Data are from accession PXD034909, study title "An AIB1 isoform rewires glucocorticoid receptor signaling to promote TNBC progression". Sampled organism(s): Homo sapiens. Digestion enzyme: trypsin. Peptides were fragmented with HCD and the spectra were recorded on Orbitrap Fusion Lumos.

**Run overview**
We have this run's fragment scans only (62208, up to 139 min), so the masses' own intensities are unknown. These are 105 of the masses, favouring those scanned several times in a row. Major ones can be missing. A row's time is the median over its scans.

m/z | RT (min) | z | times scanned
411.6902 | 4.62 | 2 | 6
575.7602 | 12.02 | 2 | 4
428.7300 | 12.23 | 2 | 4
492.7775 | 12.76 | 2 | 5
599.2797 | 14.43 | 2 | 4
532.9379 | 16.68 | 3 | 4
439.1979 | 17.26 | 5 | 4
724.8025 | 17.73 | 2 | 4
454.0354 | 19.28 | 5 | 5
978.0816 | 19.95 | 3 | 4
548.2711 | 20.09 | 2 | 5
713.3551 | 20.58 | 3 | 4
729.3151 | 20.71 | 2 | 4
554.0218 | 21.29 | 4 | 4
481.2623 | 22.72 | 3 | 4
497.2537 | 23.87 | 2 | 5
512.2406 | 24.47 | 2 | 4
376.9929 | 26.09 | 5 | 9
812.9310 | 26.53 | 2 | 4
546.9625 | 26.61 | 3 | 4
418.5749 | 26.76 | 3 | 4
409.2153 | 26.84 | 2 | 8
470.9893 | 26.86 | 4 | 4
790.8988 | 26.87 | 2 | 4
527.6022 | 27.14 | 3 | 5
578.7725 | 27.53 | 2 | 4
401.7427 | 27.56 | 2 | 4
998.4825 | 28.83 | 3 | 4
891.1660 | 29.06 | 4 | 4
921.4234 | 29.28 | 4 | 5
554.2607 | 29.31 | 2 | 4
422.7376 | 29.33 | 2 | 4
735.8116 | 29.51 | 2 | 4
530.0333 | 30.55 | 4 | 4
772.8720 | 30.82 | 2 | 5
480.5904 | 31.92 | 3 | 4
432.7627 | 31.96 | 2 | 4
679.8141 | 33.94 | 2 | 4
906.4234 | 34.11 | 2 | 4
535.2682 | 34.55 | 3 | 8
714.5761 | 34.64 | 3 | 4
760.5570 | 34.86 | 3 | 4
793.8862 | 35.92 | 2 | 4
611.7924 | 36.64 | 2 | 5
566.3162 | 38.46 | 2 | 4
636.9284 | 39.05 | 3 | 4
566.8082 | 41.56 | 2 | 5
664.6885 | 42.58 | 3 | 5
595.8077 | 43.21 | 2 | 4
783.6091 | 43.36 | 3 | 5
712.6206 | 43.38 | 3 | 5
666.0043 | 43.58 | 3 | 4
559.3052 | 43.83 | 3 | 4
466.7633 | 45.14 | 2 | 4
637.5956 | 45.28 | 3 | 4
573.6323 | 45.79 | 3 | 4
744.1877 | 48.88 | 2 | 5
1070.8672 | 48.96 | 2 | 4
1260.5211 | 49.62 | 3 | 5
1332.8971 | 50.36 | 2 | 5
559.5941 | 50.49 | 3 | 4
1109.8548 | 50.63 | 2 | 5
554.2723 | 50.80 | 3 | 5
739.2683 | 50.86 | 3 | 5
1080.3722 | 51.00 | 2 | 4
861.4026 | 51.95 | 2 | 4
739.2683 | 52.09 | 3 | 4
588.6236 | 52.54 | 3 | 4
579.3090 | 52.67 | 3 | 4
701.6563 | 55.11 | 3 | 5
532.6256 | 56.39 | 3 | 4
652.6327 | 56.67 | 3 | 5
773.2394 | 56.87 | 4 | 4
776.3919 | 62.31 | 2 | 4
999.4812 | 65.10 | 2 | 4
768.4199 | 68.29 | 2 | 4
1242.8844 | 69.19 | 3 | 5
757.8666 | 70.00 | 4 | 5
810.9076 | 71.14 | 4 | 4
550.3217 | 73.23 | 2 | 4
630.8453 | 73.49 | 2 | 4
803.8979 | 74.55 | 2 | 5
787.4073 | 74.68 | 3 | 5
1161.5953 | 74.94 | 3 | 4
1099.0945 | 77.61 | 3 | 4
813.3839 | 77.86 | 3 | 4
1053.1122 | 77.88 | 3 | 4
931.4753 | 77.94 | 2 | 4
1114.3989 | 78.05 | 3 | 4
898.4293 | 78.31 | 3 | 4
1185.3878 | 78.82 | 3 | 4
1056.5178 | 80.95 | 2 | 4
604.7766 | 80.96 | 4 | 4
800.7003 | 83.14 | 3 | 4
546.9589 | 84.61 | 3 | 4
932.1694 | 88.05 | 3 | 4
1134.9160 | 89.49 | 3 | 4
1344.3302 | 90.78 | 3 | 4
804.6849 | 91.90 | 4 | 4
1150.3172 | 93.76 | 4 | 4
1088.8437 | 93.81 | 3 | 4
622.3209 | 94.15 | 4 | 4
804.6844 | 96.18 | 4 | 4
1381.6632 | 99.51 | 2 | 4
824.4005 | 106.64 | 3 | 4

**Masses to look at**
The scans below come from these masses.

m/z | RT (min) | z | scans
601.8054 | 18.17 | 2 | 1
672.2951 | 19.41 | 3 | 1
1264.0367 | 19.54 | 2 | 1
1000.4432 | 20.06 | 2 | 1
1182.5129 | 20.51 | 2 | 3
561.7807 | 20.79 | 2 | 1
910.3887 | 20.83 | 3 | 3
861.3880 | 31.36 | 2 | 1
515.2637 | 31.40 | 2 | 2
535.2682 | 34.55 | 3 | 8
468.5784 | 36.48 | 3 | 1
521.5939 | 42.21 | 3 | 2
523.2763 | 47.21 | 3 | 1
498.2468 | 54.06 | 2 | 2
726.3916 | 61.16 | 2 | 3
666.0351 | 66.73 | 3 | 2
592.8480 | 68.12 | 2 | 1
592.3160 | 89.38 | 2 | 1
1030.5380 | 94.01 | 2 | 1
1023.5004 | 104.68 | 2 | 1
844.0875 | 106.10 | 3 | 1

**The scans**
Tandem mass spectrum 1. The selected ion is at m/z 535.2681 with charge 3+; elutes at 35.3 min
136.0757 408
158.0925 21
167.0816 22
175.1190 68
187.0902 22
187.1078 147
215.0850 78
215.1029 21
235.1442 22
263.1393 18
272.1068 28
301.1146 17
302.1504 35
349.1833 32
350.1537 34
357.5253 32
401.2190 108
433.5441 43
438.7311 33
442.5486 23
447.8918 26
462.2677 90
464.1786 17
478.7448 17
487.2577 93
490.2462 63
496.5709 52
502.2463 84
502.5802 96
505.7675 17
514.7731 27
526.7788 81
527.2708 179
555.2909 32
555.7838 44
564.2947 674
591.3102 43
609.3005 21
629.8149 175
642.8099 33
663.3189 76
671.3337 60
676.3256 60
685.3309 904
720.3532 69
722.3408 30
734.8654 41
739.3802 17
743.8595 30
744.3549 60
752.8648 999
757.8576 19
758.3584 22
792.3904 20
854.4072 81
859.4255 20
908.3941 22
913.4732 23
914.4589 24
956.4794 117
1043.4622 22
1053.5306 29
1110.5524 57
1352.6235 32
What each peak is: 136.0757 = immonium Y, 158.0925 = y1-NH3, 175.1190 = y1, 187.0902 = int. T[-18.0106]M-CO, 215.0850 = int. T[-18.0106]M, 235.1442 = a2, 263.1393 = b2, 272.1068 = int. T[-18.0106]MG, 349.1833 = y3, 438.7311 = y7++, 447.8918 = y12+++, 462.2677 = y4, 478.7448 = y8-NH3++, 487.2577 = y8++, 502.2463 = y13+++, 502.5802 = y13+++ isotope, 526.7788 = y9-H2O++, 527.2708 = y9-NH3++, 555.2909 = y10-H2O++, 555.7838 = y10-NH3++, 564.2947 = y10++, 591.3102 = y5, 609.3005 = int. PPREE, 629.8149 = y11++, 663.3189 = b12-NH3++, 671.3337 = y12++, 720.3532 = y6, 743.8595 = y13-H2O++, 744.3549 = y13-NH3++, 752.8648 = y13++, 859.4255 = y7-NH3, 956.4794 = y8-NH3, 1053.5306 = y9-NH3, 1110.5524 = y10-NH3
Likeliest peptide: VYT[-18.0106]MGPPREELSSR
Estimated confidence: 0.90

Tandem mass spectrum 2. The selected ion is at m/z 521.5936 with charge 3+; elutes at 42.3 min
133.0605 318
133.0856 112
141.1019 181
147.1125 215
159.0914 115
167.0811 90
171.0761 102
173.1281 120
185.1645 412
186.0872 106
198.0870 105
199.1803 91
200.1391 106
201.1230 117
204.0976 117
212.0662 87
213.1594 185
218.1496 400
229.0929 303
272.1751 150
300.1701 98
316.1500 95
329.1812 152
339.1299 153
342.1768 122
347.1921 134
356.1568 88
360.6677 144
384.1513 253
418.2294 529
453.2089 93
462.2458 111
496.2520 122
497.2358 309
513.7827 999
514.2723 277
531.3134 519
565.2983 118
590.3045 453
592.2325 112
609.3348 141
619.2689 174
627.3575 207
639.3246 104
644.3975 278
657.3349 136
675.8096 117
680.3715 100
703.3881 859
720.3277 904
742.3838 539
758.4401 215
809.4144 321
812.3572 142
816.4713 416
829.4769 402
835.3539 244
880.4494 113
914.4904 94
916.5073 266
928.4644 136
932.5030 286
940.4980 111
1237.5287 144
What each peak is: 147.1125 = y1, 185.1645 = a2, 213.1594 = b2, 360.6677 = y5++, 619.2689 = y10++, 675.8096 = y11++, 720.3277 = y5, 835.3539 = y6, 940.4980 = b9, 1237.5287 = y10
Likeliest peptide: VLISDSLDPC[+57.0215]C[+57.0215]RK
Estimated confidence: 0.99

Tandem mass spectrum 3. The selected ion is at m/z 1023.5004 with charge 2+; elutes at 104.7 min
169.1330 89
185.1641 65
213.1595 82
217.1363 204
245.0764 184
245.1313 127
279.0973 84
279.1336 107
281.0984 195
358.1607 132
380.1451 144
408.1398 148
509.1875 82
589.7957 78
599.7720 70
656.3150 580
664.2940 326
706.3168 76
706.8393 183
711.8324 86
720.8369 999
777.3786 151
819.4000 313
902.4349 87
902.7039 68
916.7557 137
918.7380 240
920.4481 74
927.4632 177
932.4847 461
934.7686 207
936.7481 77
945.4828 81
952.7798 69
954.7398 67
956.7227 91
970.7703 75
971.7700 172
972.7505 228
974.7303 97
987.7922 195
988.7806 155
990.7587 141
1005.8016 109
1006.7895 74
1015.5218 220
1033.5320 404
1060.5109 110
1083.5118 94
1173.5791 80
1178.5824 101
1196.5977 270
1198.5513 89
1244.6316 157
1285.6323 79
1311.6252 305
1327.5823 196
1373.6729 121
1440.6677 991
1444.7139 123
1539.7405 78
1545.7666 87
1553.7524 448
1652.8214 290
What each peak is: 185.1641 = int. LV-CO, 213.1595 = int. LV, 217.1363 = int. LM-CO, 245.0764 = int. ED, 245.1313 = int. LM, 279.0973 = int. YD, 281.0984 = y2, 358.1607 = int. EDI, 380.1451 = int. TYD, 408.1398 = int. YDE, 509.1875 = int. TYDE, 589.7957 = b10-H2O++, 656.3150 = b11++, 706.3168 = int. PIHNED, 711.8324 = b12-H2O++, 720.8369 = b12++, 777.3786 = b13++, 819.4000 = b7, 932.4847 = b8, 1015.5218 = b9-H2O, 1033.5320 = b9, 1178.5824 = b10-H2O, 1196.5977 = b10, 1311.6252 = b11, 1440.6677 = b12, 1553.7524 = b13, 1652.8214 = b14
Likeliest peptide: IPIHNEDITYDELVLMM
Estimated confidence: 0.99

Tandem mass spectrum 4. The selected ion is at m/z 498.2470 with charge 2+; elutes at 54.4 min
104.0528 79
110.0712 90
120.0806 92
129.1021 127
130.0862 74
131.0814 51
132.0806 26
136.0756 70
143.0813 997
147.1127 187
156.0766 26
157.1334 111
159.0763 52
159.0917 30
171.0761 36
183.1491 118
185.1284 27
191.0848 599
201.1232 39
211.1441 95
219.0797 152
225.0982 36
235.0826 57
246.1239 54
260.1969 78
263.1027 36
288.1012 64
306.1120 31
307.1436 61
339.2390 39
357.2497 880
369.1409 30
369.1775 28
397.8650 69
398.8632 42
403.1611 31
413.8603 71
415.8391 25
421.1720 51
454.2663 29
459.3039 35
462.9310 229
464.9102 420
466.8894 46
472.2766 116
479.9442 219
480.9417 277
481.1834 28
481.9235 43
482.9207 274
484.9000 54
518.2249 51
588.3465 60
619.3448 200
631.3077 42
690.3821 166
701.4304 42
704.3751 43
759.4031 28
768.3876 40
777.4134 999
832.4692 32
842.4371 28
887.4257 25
What each peak is: 104.0528 = immonium M, 120.0806 = immonium F, 129.1021 = y1-H2O, 130.0862 = y1-NH3, 131.0814 = int. SA-CO, 147.1127 = y1, 159.0763 = int. SA, 183.1491 = int. PL-CO, 191.0848 = a2, 211.1441 = int. PL, 219.0797 = b2, 260.1969 = y2, 263.1027 = int. FD, 288.1012 = b3-H2O, 306.1120 = b3, 339.2390 = y3-H2O, 357.2497 = y3, 421.1720 = int. SAFD, 454.2663 = y4-H2O, 472.2766 = y4, 619.3448 = y5, 690.3821 = y6, 759.4031 = y7-H2O, 777.4134 = y7
Likeliest peptide: SMSAFDPLK
Estimated confidence: 0.99

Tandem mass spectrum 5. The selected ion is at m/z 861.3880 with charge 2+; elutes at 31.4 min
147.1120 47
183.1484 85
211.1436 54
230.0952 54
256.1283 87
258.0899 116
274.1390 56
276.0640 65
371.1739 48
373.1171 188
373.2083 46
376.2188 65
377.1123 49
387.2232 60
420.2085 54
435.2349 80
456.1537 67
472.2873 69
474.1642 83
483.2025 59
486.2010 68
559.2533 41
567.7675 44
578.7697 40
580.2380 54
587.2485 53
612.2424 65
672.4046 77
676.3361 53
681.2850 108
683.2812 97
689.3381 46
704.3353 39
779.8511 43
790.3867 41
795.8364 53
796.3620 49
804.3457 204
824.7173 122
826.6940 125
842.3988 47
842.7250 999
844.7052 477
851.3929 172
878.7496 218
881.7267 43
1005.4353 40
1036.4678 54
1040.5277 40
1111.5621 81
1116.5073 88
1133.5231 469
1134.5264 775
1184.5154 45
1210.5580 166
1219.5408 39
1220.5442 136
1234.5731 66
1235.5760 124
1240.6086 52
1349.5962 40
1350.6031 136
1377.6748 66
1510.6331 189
What each peak is: 147.1120 = y1, 183.1484 = a2, 211.1436 = b2, 371.1739 = b3, 420.2085 = y4, 486.2010 = b4, 559.2533 = a5, 580.2380 = y5, 587.2485 = b5, 681.2850 = y6, 851.3929 = y8, 1036.4678 = y10, 1133.5231 = y11, 1134.5264 = y11 isotope, 1234.5731 = y12, 1235.5760 = y12 isotope, 1349.5962 = y13, 1350.6031 = y13 isotope
Likeliest peptide: LPC[+57.0215]DTPGQGLTC[+57.0215]SGEK picked at isotope +2
Estimated confidence: 0.99

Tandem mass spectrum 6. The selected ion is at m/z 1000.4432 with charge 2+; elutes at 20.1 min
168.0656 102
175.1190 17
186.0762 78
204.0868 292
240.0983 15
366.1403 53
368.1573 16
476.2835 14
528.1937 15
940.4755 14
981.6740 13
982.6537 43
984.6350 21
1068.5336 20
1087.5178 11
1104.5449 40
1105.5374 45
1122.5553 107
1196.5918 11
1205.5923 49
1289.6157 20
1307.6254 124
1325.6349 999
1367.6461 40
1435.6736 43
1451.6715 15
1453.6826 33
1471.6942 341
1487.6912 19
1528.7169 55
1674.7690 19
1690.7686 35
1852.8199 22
What each peak is: 168.0656 = HexNAc-2H2O, 175.1190 = y1, 186.0762 = HexNAc-H2O, 204.0868 = HexNAc, 240.0983 = b2-H2O, 366.1403 = HexHexNAc, 368.1573 = b3-H2O, 476.2835 = y4, 528.1937 = Hex2HexNAc, 1122.5553 = Y0, 1325.6349 = Y1, 1471.6942 = Y1+Fuc, 1528.7169 = Y2, 1674.7690 = Y2+Fuc, 1690.7686 = Y3, 1852.8199 = Y4
Likeliest peptide: EQQFN[+876.3223]STIR picked at isotope +1
Estimated confidence: 0.90

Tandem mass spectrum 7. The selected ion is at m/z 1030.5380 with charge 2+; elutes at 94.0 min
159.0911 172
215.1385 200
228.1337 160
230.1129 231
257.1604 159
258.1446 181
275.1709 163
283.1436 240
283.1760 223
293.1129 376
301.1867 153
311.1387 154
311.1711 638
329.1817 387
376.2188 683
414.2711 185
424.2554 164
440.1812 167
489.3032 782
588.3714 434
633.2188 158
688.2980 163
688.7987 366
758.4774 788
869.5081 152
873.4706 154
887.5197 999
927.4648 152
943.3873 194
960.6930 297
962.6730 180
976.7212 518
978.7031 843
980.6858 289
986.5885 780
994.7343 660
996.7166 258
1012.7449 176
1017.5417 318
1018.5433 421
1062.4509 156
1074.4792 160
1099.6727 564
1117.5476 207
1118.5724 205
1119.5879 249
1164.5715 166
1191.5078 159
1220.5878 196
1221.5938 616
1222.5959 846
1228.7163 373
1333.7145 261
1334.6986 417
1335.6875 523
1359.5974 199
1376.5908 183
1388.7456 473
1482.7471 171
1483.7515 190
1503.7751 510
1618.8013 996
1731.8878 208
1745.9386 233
What each peak is: 215.1385 = int. TI, 228.1337 = b3, 230.1129 = int. TQ, 257.1604 = y2-H2O, 258.1446 = y2-NH3, 275.1709 = y2, 301.1867 = a4, 311.1711 = b4-H2O, 329.1817 = b4, 376.2188 = y3, 424.2554 = b5-H2O, 489.3032 = y4, 588.3714 = y5, 758.4774 = y7, 869.5081 = y8-H2O, 887.5197 = y8, 943.3873 = b9-H2O, 986.5885 = y9, 1074.4792 = b10, 1099.6727 = y10, 1228.7163 = y11, 1388.7456 = y12, 1503.7751 = y13, 1618.8013 = y14, 1731.8878 = y15
Likeliest peptide: LGGTIDDC[+57.0215]ELVEGLVLTQK
Estimated confidence: 0.99

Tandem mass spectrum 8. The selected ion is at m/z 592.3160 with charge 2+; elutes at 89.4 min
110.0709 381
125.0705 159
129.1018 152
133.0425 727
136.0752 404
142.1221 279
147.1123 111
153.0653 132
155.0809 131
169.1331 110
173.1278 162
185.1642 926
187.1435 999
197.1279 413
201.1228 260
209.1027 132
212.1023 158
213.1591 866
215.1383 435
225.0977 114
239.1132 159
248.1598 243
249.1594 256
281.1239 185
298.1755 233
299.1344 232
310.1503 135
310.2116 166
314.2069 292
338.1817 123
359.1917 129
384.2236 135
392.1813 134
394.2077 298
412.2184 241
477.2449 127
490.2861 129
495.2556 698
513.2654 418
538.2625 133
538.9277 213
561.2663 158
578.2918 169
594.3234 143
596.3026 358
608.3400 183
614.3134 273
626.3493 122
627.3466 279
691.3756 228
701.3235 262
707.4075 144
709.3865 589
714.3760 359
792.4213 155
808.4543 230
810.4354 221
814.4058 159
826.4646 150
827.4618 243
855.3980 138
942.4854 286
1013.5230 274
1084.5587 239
What each peak is: 110.0709 = immonium H, 129.1018 = y1-H2O, 147.1123 = y1, 248.1598 = y2, 359.1917 = y3-H2O, 490.2861 = y4, 627.3466 = y5, 714.3760 = y6, 810.4354 = y7-NH3, 827.4618 = y7, 942.4854 = y8, 1013.5230 = y9, 1084.5587 = y10
Likeliest peptide: VAADLSHIETK
Estimated confidence: 0.90

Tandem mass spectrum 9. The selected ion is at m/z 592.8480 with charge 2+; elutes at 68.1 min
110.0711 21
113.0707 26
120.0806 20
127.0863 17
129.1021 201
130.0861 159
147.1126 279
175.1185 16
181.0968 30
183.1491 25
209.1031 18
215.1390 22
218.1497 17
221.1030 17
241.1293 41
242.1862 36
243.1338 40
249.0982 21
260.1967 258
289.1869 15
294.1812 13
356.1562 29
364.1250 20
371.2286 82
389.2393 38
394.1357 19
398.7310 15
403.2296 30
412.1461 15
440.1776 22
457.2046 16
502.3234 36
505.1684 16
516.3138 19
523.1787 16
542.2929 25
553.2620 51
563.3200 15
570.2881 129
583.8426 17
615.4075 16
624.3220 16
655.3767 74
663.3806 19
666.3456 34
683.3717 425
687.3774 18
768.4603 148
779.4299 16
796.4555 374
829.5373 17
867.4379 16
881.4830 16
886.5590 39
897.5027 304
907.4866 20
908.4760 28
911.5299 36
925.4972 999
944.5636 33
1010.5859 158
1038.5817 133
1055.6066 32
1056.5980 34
What each peak is: -
Likeliest peptide: no reliable match

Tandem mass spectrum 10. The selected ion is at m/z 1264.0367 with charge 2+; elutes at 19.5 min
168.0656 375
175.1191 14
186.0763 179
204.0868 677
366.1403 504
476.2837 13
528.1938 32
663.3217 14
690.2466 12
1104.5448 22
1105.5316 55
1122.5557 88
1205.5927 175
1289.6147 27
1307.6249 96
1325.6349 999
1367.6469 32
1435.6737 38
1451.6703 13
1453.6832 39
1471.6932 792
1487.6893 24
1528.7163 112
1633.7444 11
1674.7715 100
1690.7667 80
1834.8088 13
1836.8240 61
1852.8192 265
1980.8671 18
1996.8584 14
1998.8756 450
What each peak is: 168.0656 = HexNAc-2H2O, 175.1191 = y1, 186.0763 = HexNAc-H2O, 204.0868 = HexNAc, 366.1403 = HexHexNAc, 476.2837 = y4, 528.1938 = Hex2HexNAc, 663.3217 = Y1++, 1122.5557 = Y0, 1325.6349 = Y1, 1471.6932 = Y1+Fuc, 1528.7163 = Y2, 1674.7715 = Y2+Fuc, 1690.7667 = Y3, 1852.8192 = Y4
Likeliest peptide: EQQFN[+1403.5073]STIR picked at isotope +1
Estimated confidence: 0.90

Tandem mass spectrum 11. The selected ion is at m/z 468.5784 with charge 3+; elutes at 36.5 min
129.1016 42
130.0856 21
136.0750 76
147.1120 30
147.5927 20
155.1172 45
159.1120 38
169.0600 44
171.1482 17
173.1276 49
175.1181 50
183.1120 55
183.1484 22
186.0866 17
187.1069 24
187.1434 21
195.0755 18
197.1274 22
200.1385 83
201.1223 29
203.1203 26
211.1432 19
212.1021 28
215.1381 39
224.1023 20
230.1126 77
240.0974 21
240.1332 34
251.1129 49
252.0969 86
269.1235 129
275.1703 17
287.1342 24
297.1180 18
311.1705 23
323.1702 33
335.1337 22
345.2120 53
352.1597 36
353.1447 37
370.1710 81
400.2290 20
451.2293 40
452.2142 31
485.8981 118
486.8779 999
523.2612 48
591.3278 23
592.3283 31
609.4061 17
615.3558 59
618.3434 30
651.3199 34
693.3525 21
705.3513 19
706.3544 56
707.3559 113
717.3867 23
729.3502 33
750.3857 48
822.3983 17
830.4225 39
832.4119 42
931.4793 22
What each peak is: 175.1181 = y1, 212.1021 = b2-H2O, 230.1126 = b2, 523.2612 = b11++
Likeliest peptide: QTSQIGGSSKAPSR
Estimated confidence: 0.45

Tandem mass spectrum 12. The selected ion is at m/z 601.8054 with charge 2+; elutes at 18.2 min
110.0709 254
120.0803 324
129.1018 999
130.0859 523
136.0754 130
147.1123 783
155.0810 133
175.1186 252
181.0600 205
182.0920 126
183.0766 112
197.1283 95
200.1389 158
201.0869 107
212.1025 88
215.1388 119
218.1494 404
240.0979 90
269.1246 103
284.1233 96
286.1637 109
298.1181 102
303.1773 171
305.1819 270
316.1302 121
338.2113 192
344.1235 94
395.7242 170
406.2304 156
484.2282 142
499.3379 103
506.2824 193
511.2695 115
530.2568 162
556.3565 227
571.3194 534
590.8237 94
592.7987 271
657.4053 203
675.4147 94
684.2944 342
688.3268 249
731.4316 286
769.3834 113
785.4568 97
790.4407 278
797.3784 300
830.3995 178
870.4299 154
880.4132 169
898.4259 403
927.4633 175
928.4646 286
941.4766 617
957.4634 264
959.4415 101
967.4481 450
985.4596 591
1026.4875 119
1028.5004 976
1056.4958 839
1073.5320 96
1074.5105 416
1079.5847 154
What each peak is: 129.1018 = y1-H2O, 130.0859 = y1-NH3, 147.1123 = y1, 155.0810 = a2, 183.0766 = b2, 197.1283 = int. LT-H2O, 200.1389 = y2-H2O, 215.1388 = int. LT, 218.1494 = y2, 284.1233 = b3, 305.1819 = y3, 338.2113 = y6++, 395.7242 = y7++, 406.2304 = y4, 484.2282 = b9-H2O++, 592.7987 = precursor-H2O++, 657.4053 = y6-H2O, 675.4147 = y6, 684.2944 = b6, 769.3834 = a7, 790.4407 = y7, 797.3784 = b7, 870.4299 = a8, 880.4132 = b8-H2O, 898.4259 = b8, 957.4634 = a9, 967.4481 = b9-H2O, 985.4596 = b9, 1028.5004 = a10, 1056.4958 = b10
Likeliest peptide: [-17.0265]-QATEDRLTSAK
Estimated confidence: 0.99

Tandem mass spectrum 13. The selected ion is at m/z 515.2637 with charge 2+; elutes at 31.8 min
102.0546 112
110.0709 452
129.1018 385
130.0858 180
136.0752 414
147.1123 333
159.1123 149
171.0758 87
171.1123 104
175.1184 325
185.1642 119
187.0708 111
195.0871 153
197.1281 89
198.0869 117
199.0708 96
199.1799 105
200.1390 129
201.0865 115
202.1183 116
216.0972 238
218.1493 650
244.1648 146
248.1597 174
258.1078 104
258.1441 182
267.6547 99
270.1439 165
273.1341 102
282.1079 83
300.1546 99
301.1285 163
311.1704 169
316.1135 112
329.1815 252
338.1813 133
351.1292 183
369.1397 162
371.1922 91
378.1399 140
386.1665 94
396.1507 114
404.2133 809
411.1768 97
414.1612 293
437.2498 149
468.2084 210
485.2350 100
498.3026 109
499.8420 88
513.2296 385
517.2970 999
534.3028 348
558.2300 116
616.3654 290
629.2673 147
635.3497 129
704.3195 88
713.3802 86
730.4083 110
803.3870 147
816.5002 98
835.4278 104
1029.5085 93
What each peak is: 102.0546 = immonium E, 110.0709 = immonium H, 136.0752 = immonium Y, 175.1184 = y1, 195.0871 = b2, 198.0869 = b4++, 267.6547 = y4++, 338.1813 = y2, 437.2498 = y3, 534.3028 = y4, 635.3497 = y5, 835.4278 = y7, 1029.5085 = precursor
Likeliest peptide: GHAETPVYR
Estimated confidence: 0.90

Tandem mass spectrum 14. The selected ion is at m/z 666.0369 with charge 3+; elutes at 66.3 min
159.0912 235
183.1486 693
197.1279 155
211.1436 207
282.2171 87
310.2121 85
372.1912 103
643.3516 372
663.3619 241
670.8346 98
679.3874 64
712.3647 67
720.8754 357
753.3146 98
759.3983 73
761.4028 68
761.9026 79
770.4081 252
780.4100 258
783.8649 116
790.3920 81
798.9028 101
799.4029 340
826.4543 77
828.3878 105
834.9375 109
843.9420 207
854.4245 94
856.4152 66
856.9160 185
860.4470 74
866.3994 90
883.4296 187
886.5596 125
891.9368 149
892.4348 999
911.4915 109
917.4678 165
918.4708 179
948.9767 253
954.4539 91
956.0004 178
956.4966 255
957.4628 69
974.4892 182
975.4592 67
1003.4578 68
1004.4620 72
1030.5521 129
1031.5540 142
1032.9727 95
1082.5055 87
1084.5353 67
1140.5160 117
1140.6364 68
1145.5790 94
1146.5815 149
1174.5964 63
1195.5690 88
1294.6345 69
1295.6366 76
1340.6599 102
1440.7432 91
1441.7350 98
What each peak is: 197.1279 = b2-H2O, 310.2121 = b3-H2O, 663.3619 = y12++, 759.3983 = b14-H2O++, 761.4028 = y14++, 761.9026 = y14++ isotope, 834.9375 = y15++, 1140.6364 = y10
Likeliest peptide: LTLFVN[-17.0265]GQPRPLESSQVK
Estimated confidence: 0.40

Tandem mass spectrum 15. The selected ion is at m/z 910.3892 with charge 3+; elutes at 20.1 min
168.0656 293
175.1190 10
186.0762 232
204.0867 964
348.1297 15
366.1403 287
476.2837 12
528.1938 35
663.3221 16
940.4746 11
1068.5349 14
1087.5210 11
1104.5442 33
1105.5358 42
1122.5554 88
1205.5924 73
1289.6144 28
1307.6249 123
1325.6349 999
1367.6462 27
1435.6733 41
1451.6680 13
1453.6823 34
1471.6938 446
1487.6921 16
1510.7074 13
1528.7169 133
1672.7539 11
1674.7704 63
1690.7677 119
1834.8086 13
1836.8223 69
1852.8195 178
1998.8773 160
What each peak is: 168.0656 = HexNAc-2H2O, 175.1190 = y1, 186.0762 = HexNAc-H2O, 204.0867 = HexNAc, 366.1403 = HexHexNAc, 476.2837 = y4, 528.1938 = Hex2HexNAc, 663.3221 = Y1++, 1122.5554 = Y0, 1325.6349 = Y1, 1471.6938 = Y1+Fuc, 1528.7169 = Y2, 1674.7704 = Y2+Fuc, 1690.7677 = Y3, 1852.8195 = Y4
Likeliest peptide: EQQFN[+1606.5867]STIR
Estimated confidence: 0.90

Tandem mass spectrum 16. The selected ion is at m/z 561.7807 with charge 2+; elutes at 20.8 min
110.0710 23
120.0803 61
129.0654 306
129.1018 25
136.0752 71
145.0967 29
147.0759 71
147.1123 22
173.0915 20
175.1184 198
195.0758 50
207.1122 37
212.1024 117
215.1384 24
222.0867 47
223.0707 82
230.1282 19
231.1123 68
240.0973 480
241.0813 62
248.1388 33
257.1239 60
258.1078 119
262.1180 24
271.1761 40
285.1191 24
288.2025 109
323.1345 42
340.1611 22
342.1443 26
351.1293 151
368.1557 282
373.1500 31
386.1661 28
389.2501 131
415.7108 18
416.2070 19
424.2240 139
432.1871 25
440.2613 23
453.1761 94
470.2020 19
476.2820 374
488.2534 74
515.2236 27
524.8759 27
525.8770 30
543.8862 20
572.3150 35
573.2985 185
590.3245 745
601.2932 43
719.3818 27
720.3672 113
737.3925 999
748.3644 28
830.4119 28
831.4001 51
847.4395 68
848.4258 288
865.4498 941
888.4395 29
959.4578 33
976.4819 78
What each peak is: 120.0803 = immonium F, 175.1184 = y1, 215.1384 = int. TI, 230.1282 = y4-NH3++, 240.0973 = b2-H2O, 241.0813 = b2-NH3, 257.1239 = int. QQ, 258.1078 = b2, 262.1180 = int. FN, 271.1761 = y2-NH3, 288.2025 = y2, 368.1557 = b3-H2O, 386.1661 = b3, 389.2501 = y3, 424.2240 = y7-H2O++, 476.2820 = y4, 488.2534 = y8-H2O++, 515.2236 = b4-H2O, 572.3150 = y5-H2O, 573.2985 = y5-NH3, 590.3245 = y5, 719.3818 = y6-H2O, 720.3672 = y6-NH3, 737.3925 = y6, 847.4395 = y7-H2O, 848.4258 = y7-NH3, 865.4498 = y7, 976.4819 = y8-NH3
Likeliest peptide: EQQFNSTIR
Estimated confidence: 0.99

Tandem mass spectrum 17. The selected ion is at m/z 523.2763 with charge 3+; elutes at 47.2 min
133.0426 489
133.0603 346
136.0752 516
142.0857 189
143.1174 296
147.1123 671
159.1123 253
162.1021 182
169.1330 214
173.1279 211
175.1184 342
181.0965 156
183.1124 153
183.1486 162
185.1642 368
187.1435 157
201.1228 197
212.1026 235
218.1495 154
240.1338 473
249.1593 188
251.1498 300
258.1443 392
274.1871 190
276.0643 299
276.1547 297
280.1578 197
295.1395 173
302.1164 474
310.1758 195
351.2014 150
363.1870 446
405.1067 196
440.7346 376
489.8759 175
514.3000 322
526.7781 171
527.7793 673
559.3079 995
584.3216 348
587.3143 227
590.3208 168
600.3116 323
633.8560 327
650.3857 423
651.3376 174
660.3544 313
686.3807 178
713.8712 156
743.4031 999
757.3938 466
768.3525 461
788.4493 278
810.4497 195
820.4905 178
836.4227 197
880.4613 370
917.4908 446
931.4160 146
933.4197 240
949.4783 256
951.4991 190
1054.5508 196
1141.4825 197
What each peak is: 133.0426 = immonium C(cam), 142.0857 = b1, 147.1123 = y1, 258.1443 = y2-H2O, 276.1547 = y2, 280.1578 = y5++, 302.1164 = b2, 363.1870 = y3, 527.7793 = y9++, 559.3079 = y5, 584.3216 = y10++, 633.8560 = y11++, 660.3544 = y6, 713.8712 = y12++, 788.4493 = y7, 917.4908 = y8, 1054.5508 = y9
Likeliest peptide: [+27.9949]-LC[+57.0215]VLHEKTPVSEK
Estimated confidence: 0.85

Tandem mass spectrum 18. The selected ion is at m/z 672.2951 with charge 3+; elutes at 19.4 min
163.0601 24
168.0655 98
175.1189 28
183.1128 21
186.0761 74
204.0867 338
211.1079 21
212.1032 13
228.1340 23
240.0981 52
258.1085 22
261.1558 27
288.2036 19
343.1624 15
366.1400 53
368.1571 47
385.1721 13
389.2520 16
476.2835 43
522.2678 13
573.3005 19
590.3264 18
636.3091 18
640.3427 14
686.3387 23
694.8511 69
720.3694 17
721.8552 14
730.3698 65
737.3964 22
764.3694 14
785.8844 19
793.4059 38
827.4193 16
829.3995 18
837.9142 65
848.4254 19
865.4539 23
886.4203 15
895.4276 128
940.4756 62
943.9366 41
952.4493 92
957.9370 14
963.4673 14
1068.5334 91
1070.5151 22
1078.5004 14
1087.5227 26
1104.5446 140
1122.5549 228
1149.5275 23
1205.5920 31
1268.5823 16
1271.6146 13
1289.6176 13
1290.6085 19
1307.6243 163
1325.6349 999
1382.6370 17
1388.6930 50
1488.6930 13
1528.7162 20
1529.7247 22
What each peak is: 168.0655 = HexNAc-2H2O, 175.1189 = y1, 186.0761 = HexNAc-H2O, 204.0867 = HexNAc, 240.0981 = b2-H2O, 258.1085 = b2, 288.2036 = y2, 366.1400 = HexHexNAc, 368.1571 = b3-H2O, 389.2520 = y3, 476.2835 = y4, 573.3005 = y5-NH3, 590.3264 = y5, 720.3694 = y6-NH3, 737.3964 = y6, 848.4254 = y7-NH3, 865.4539 = y7, 1122.5549 = Y0, 1325.6349 = Y1, 1528.7162 = Y2, 1529.7247 = Y2 isotope
Likeliest peptide: EQQFN[+892.3172]STIR
Estimated confidence: 0.90

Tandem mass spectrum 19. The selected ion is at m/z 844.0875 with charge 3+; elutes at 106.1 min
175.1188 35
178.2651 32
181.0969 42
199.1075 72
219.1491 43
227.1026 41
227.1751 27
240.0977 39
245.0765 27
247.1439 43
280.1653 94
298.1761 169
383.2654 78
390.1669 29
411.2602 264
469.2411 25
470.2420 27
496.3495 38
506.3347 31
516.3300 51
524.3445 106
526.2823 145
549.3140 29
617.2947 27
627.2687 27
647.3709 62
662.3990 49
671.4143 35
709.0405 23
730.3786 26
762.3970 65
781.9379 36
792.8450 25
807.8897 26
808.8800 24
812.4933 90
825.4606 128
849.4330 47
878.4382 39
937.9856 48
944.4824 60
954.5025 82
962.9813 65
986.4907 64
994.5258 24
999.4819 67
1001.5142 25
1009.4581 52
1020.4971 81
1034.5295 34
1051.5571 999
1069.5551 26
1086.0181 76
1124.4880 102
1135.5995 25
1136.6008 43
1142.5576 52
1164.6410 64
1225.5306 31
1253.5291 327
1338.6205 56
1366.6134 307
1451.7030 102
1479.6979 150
What each peak is: 175.1188 = y1, 199.1075 = int. PE-CO, 219.1491 = int. VF-CO, 227.1026 = int. PE, 227.1751 = int. LI, 245.0765 = int. DE, 247.1439 = int. VF, 390.1669 = int. PEY, 469.2411 = y7-NH3++, 516.3300 = b4, 526.2823 = y8++, 549.3140 = y4, 617.2947 = int. PEYLN, 627.2687 = b10++, 647.3709 = b5, 662.3990 = y5, 762.3970 = b6, 825.4606 = y6, 849.4330 = b7, 954.5025 = y7, 1009.4581 = b8, 1034.5295 = y8-NH3, 1051.5571 = y8, 1124.4880 = b9, 1164.6410 = y9, 1225.5306 = a10, 1253.5291 = b10, 1338.6205 = a11, 1366.6134 = b11, 1451.7030 = a12, 1479.6979 = b12
Likeliest peptide: RVFIMDSC[+57.0215]DELIPEYLNFIR
Estimated confidence: 0.99

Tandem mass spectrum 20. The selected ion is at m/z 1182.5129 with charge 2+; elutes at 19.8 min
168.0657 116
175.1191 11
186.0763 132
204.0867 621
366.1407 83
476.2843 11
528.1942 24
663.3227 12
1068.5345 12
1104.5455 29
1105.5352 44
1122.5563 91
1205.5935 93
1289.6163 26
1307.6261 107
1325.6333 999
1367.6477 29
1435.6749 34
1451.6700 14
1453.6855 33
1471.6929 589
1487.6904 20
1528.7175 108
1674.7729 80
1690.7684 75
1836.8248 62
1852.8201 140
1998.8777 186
What each peak is: 168.0657 = HexNAc-2H2O, 175.1191 = y1, 186.0763 = HexNAc-H2O, 204.0867 = HexNAc, 366.1407 = HexHexNAc, 476.2843 = y4, 528.1942 = Hex2HexNAc, 663.3227 = Y1++, 1122.5563 = Y0, 1325.6333 = Y1, 1471.6929 = Y1+Fuc, 1528.7175 = Y2, 1674.7729 = Y2+Fuc, 1690.7684 = Y3, 1852.8201 = Y4
Likeliest peptide: EQQFN[+1241.4545]STIR
Estimated confidence: 0.90

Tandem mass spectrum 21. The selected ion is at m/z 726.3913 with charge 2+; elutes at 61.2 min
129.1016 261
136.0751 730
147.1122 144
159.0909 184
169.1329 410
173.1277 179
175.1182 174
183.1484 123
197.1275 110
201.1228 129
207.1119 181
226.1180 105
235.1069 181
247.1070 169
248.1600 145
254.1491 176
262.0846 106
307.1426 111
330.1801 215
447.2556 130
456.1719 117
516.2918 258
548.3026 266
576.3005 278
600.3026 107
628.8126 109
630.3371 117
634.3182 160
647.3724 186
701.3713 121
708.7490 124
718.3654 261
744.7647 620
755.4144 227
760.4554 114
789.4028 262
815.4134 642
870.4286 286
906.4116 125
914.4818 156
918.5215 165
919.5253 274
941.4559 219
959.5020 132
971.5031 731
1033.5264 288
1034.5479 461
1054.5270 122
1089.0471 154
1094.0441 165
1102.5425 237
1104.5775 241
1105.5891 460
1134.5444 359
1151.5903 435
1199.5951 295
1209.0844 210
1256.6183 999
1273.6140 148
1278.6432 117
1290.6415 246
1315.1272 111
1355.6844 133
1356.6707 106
What each peak is: 129.1016 = y1-H2O, 147.1122 = y1, 207.1119 = a2, 235.1069 = b2, 248.1600 = y2, 330.1801 = b3-H2O, 447.2556 = y4, 548.3026 = y5, 647.3724 = y6, 760.4554 = y7, 918.5215 = y9, 1104.5775 = y11
Likeliest peptide: FSLADGTIVTAQTK
Estimated confidence: 0.90

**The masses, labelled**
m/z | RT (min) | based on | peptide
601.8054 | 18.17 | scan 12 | [-17.0265]-QATEDRLTSAK
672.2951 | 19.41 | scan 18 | EQQFN[+892.3172]STIR
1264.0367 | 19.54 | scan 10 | EQQFN[+1403.5073]STIR picked at isotope +1
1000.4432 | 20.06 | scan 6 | EQQFN[+876.3223]STIR picked at isotope +1
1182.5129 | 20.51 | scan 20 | EQQFN[+1241.4545]STIR
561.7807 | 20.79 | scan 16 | EQQFNSTIR
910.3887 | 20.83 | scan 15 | EQQFN[+1606.5867]STIR
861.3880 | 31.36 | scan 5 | LPC[+57.0215]DTPGQGLTC[+57.0215]SGEK picked at isotope +2
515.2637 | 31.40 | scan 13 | GHAETPVYR
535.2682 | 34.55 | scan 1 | VYT[-18.0106]MGPPREELSSR
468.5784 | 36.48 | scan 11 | QTSQIGGSSKAPSR (only a guess)
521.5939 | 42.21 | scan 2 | VLISDSLDPC[+57.0215]C[+57.0215]RK
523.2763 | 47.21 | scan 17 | [+27.9949]-LC[+57.0215]VLHEKTPVSEK
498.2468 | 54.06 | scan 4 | SMSAFDPLK
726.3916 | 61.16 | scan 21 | FSLADGTIVTAQTK
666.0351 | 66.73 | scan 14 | LTLFVN[-17.0265]GQPRPLESSQVK (only a guess)
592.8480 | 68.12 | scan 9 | unknown
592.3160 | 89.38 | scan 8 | VAADLSHIETK
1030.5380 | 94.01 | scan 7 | LGGTIDDC[+57.0215]ELVEGLVLTQK
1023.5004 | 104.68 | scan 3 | IPIHNEDITYDELVLMM
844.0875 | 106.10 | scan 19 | RVFIMDSC[+57.0215]DELIPEYLNFIR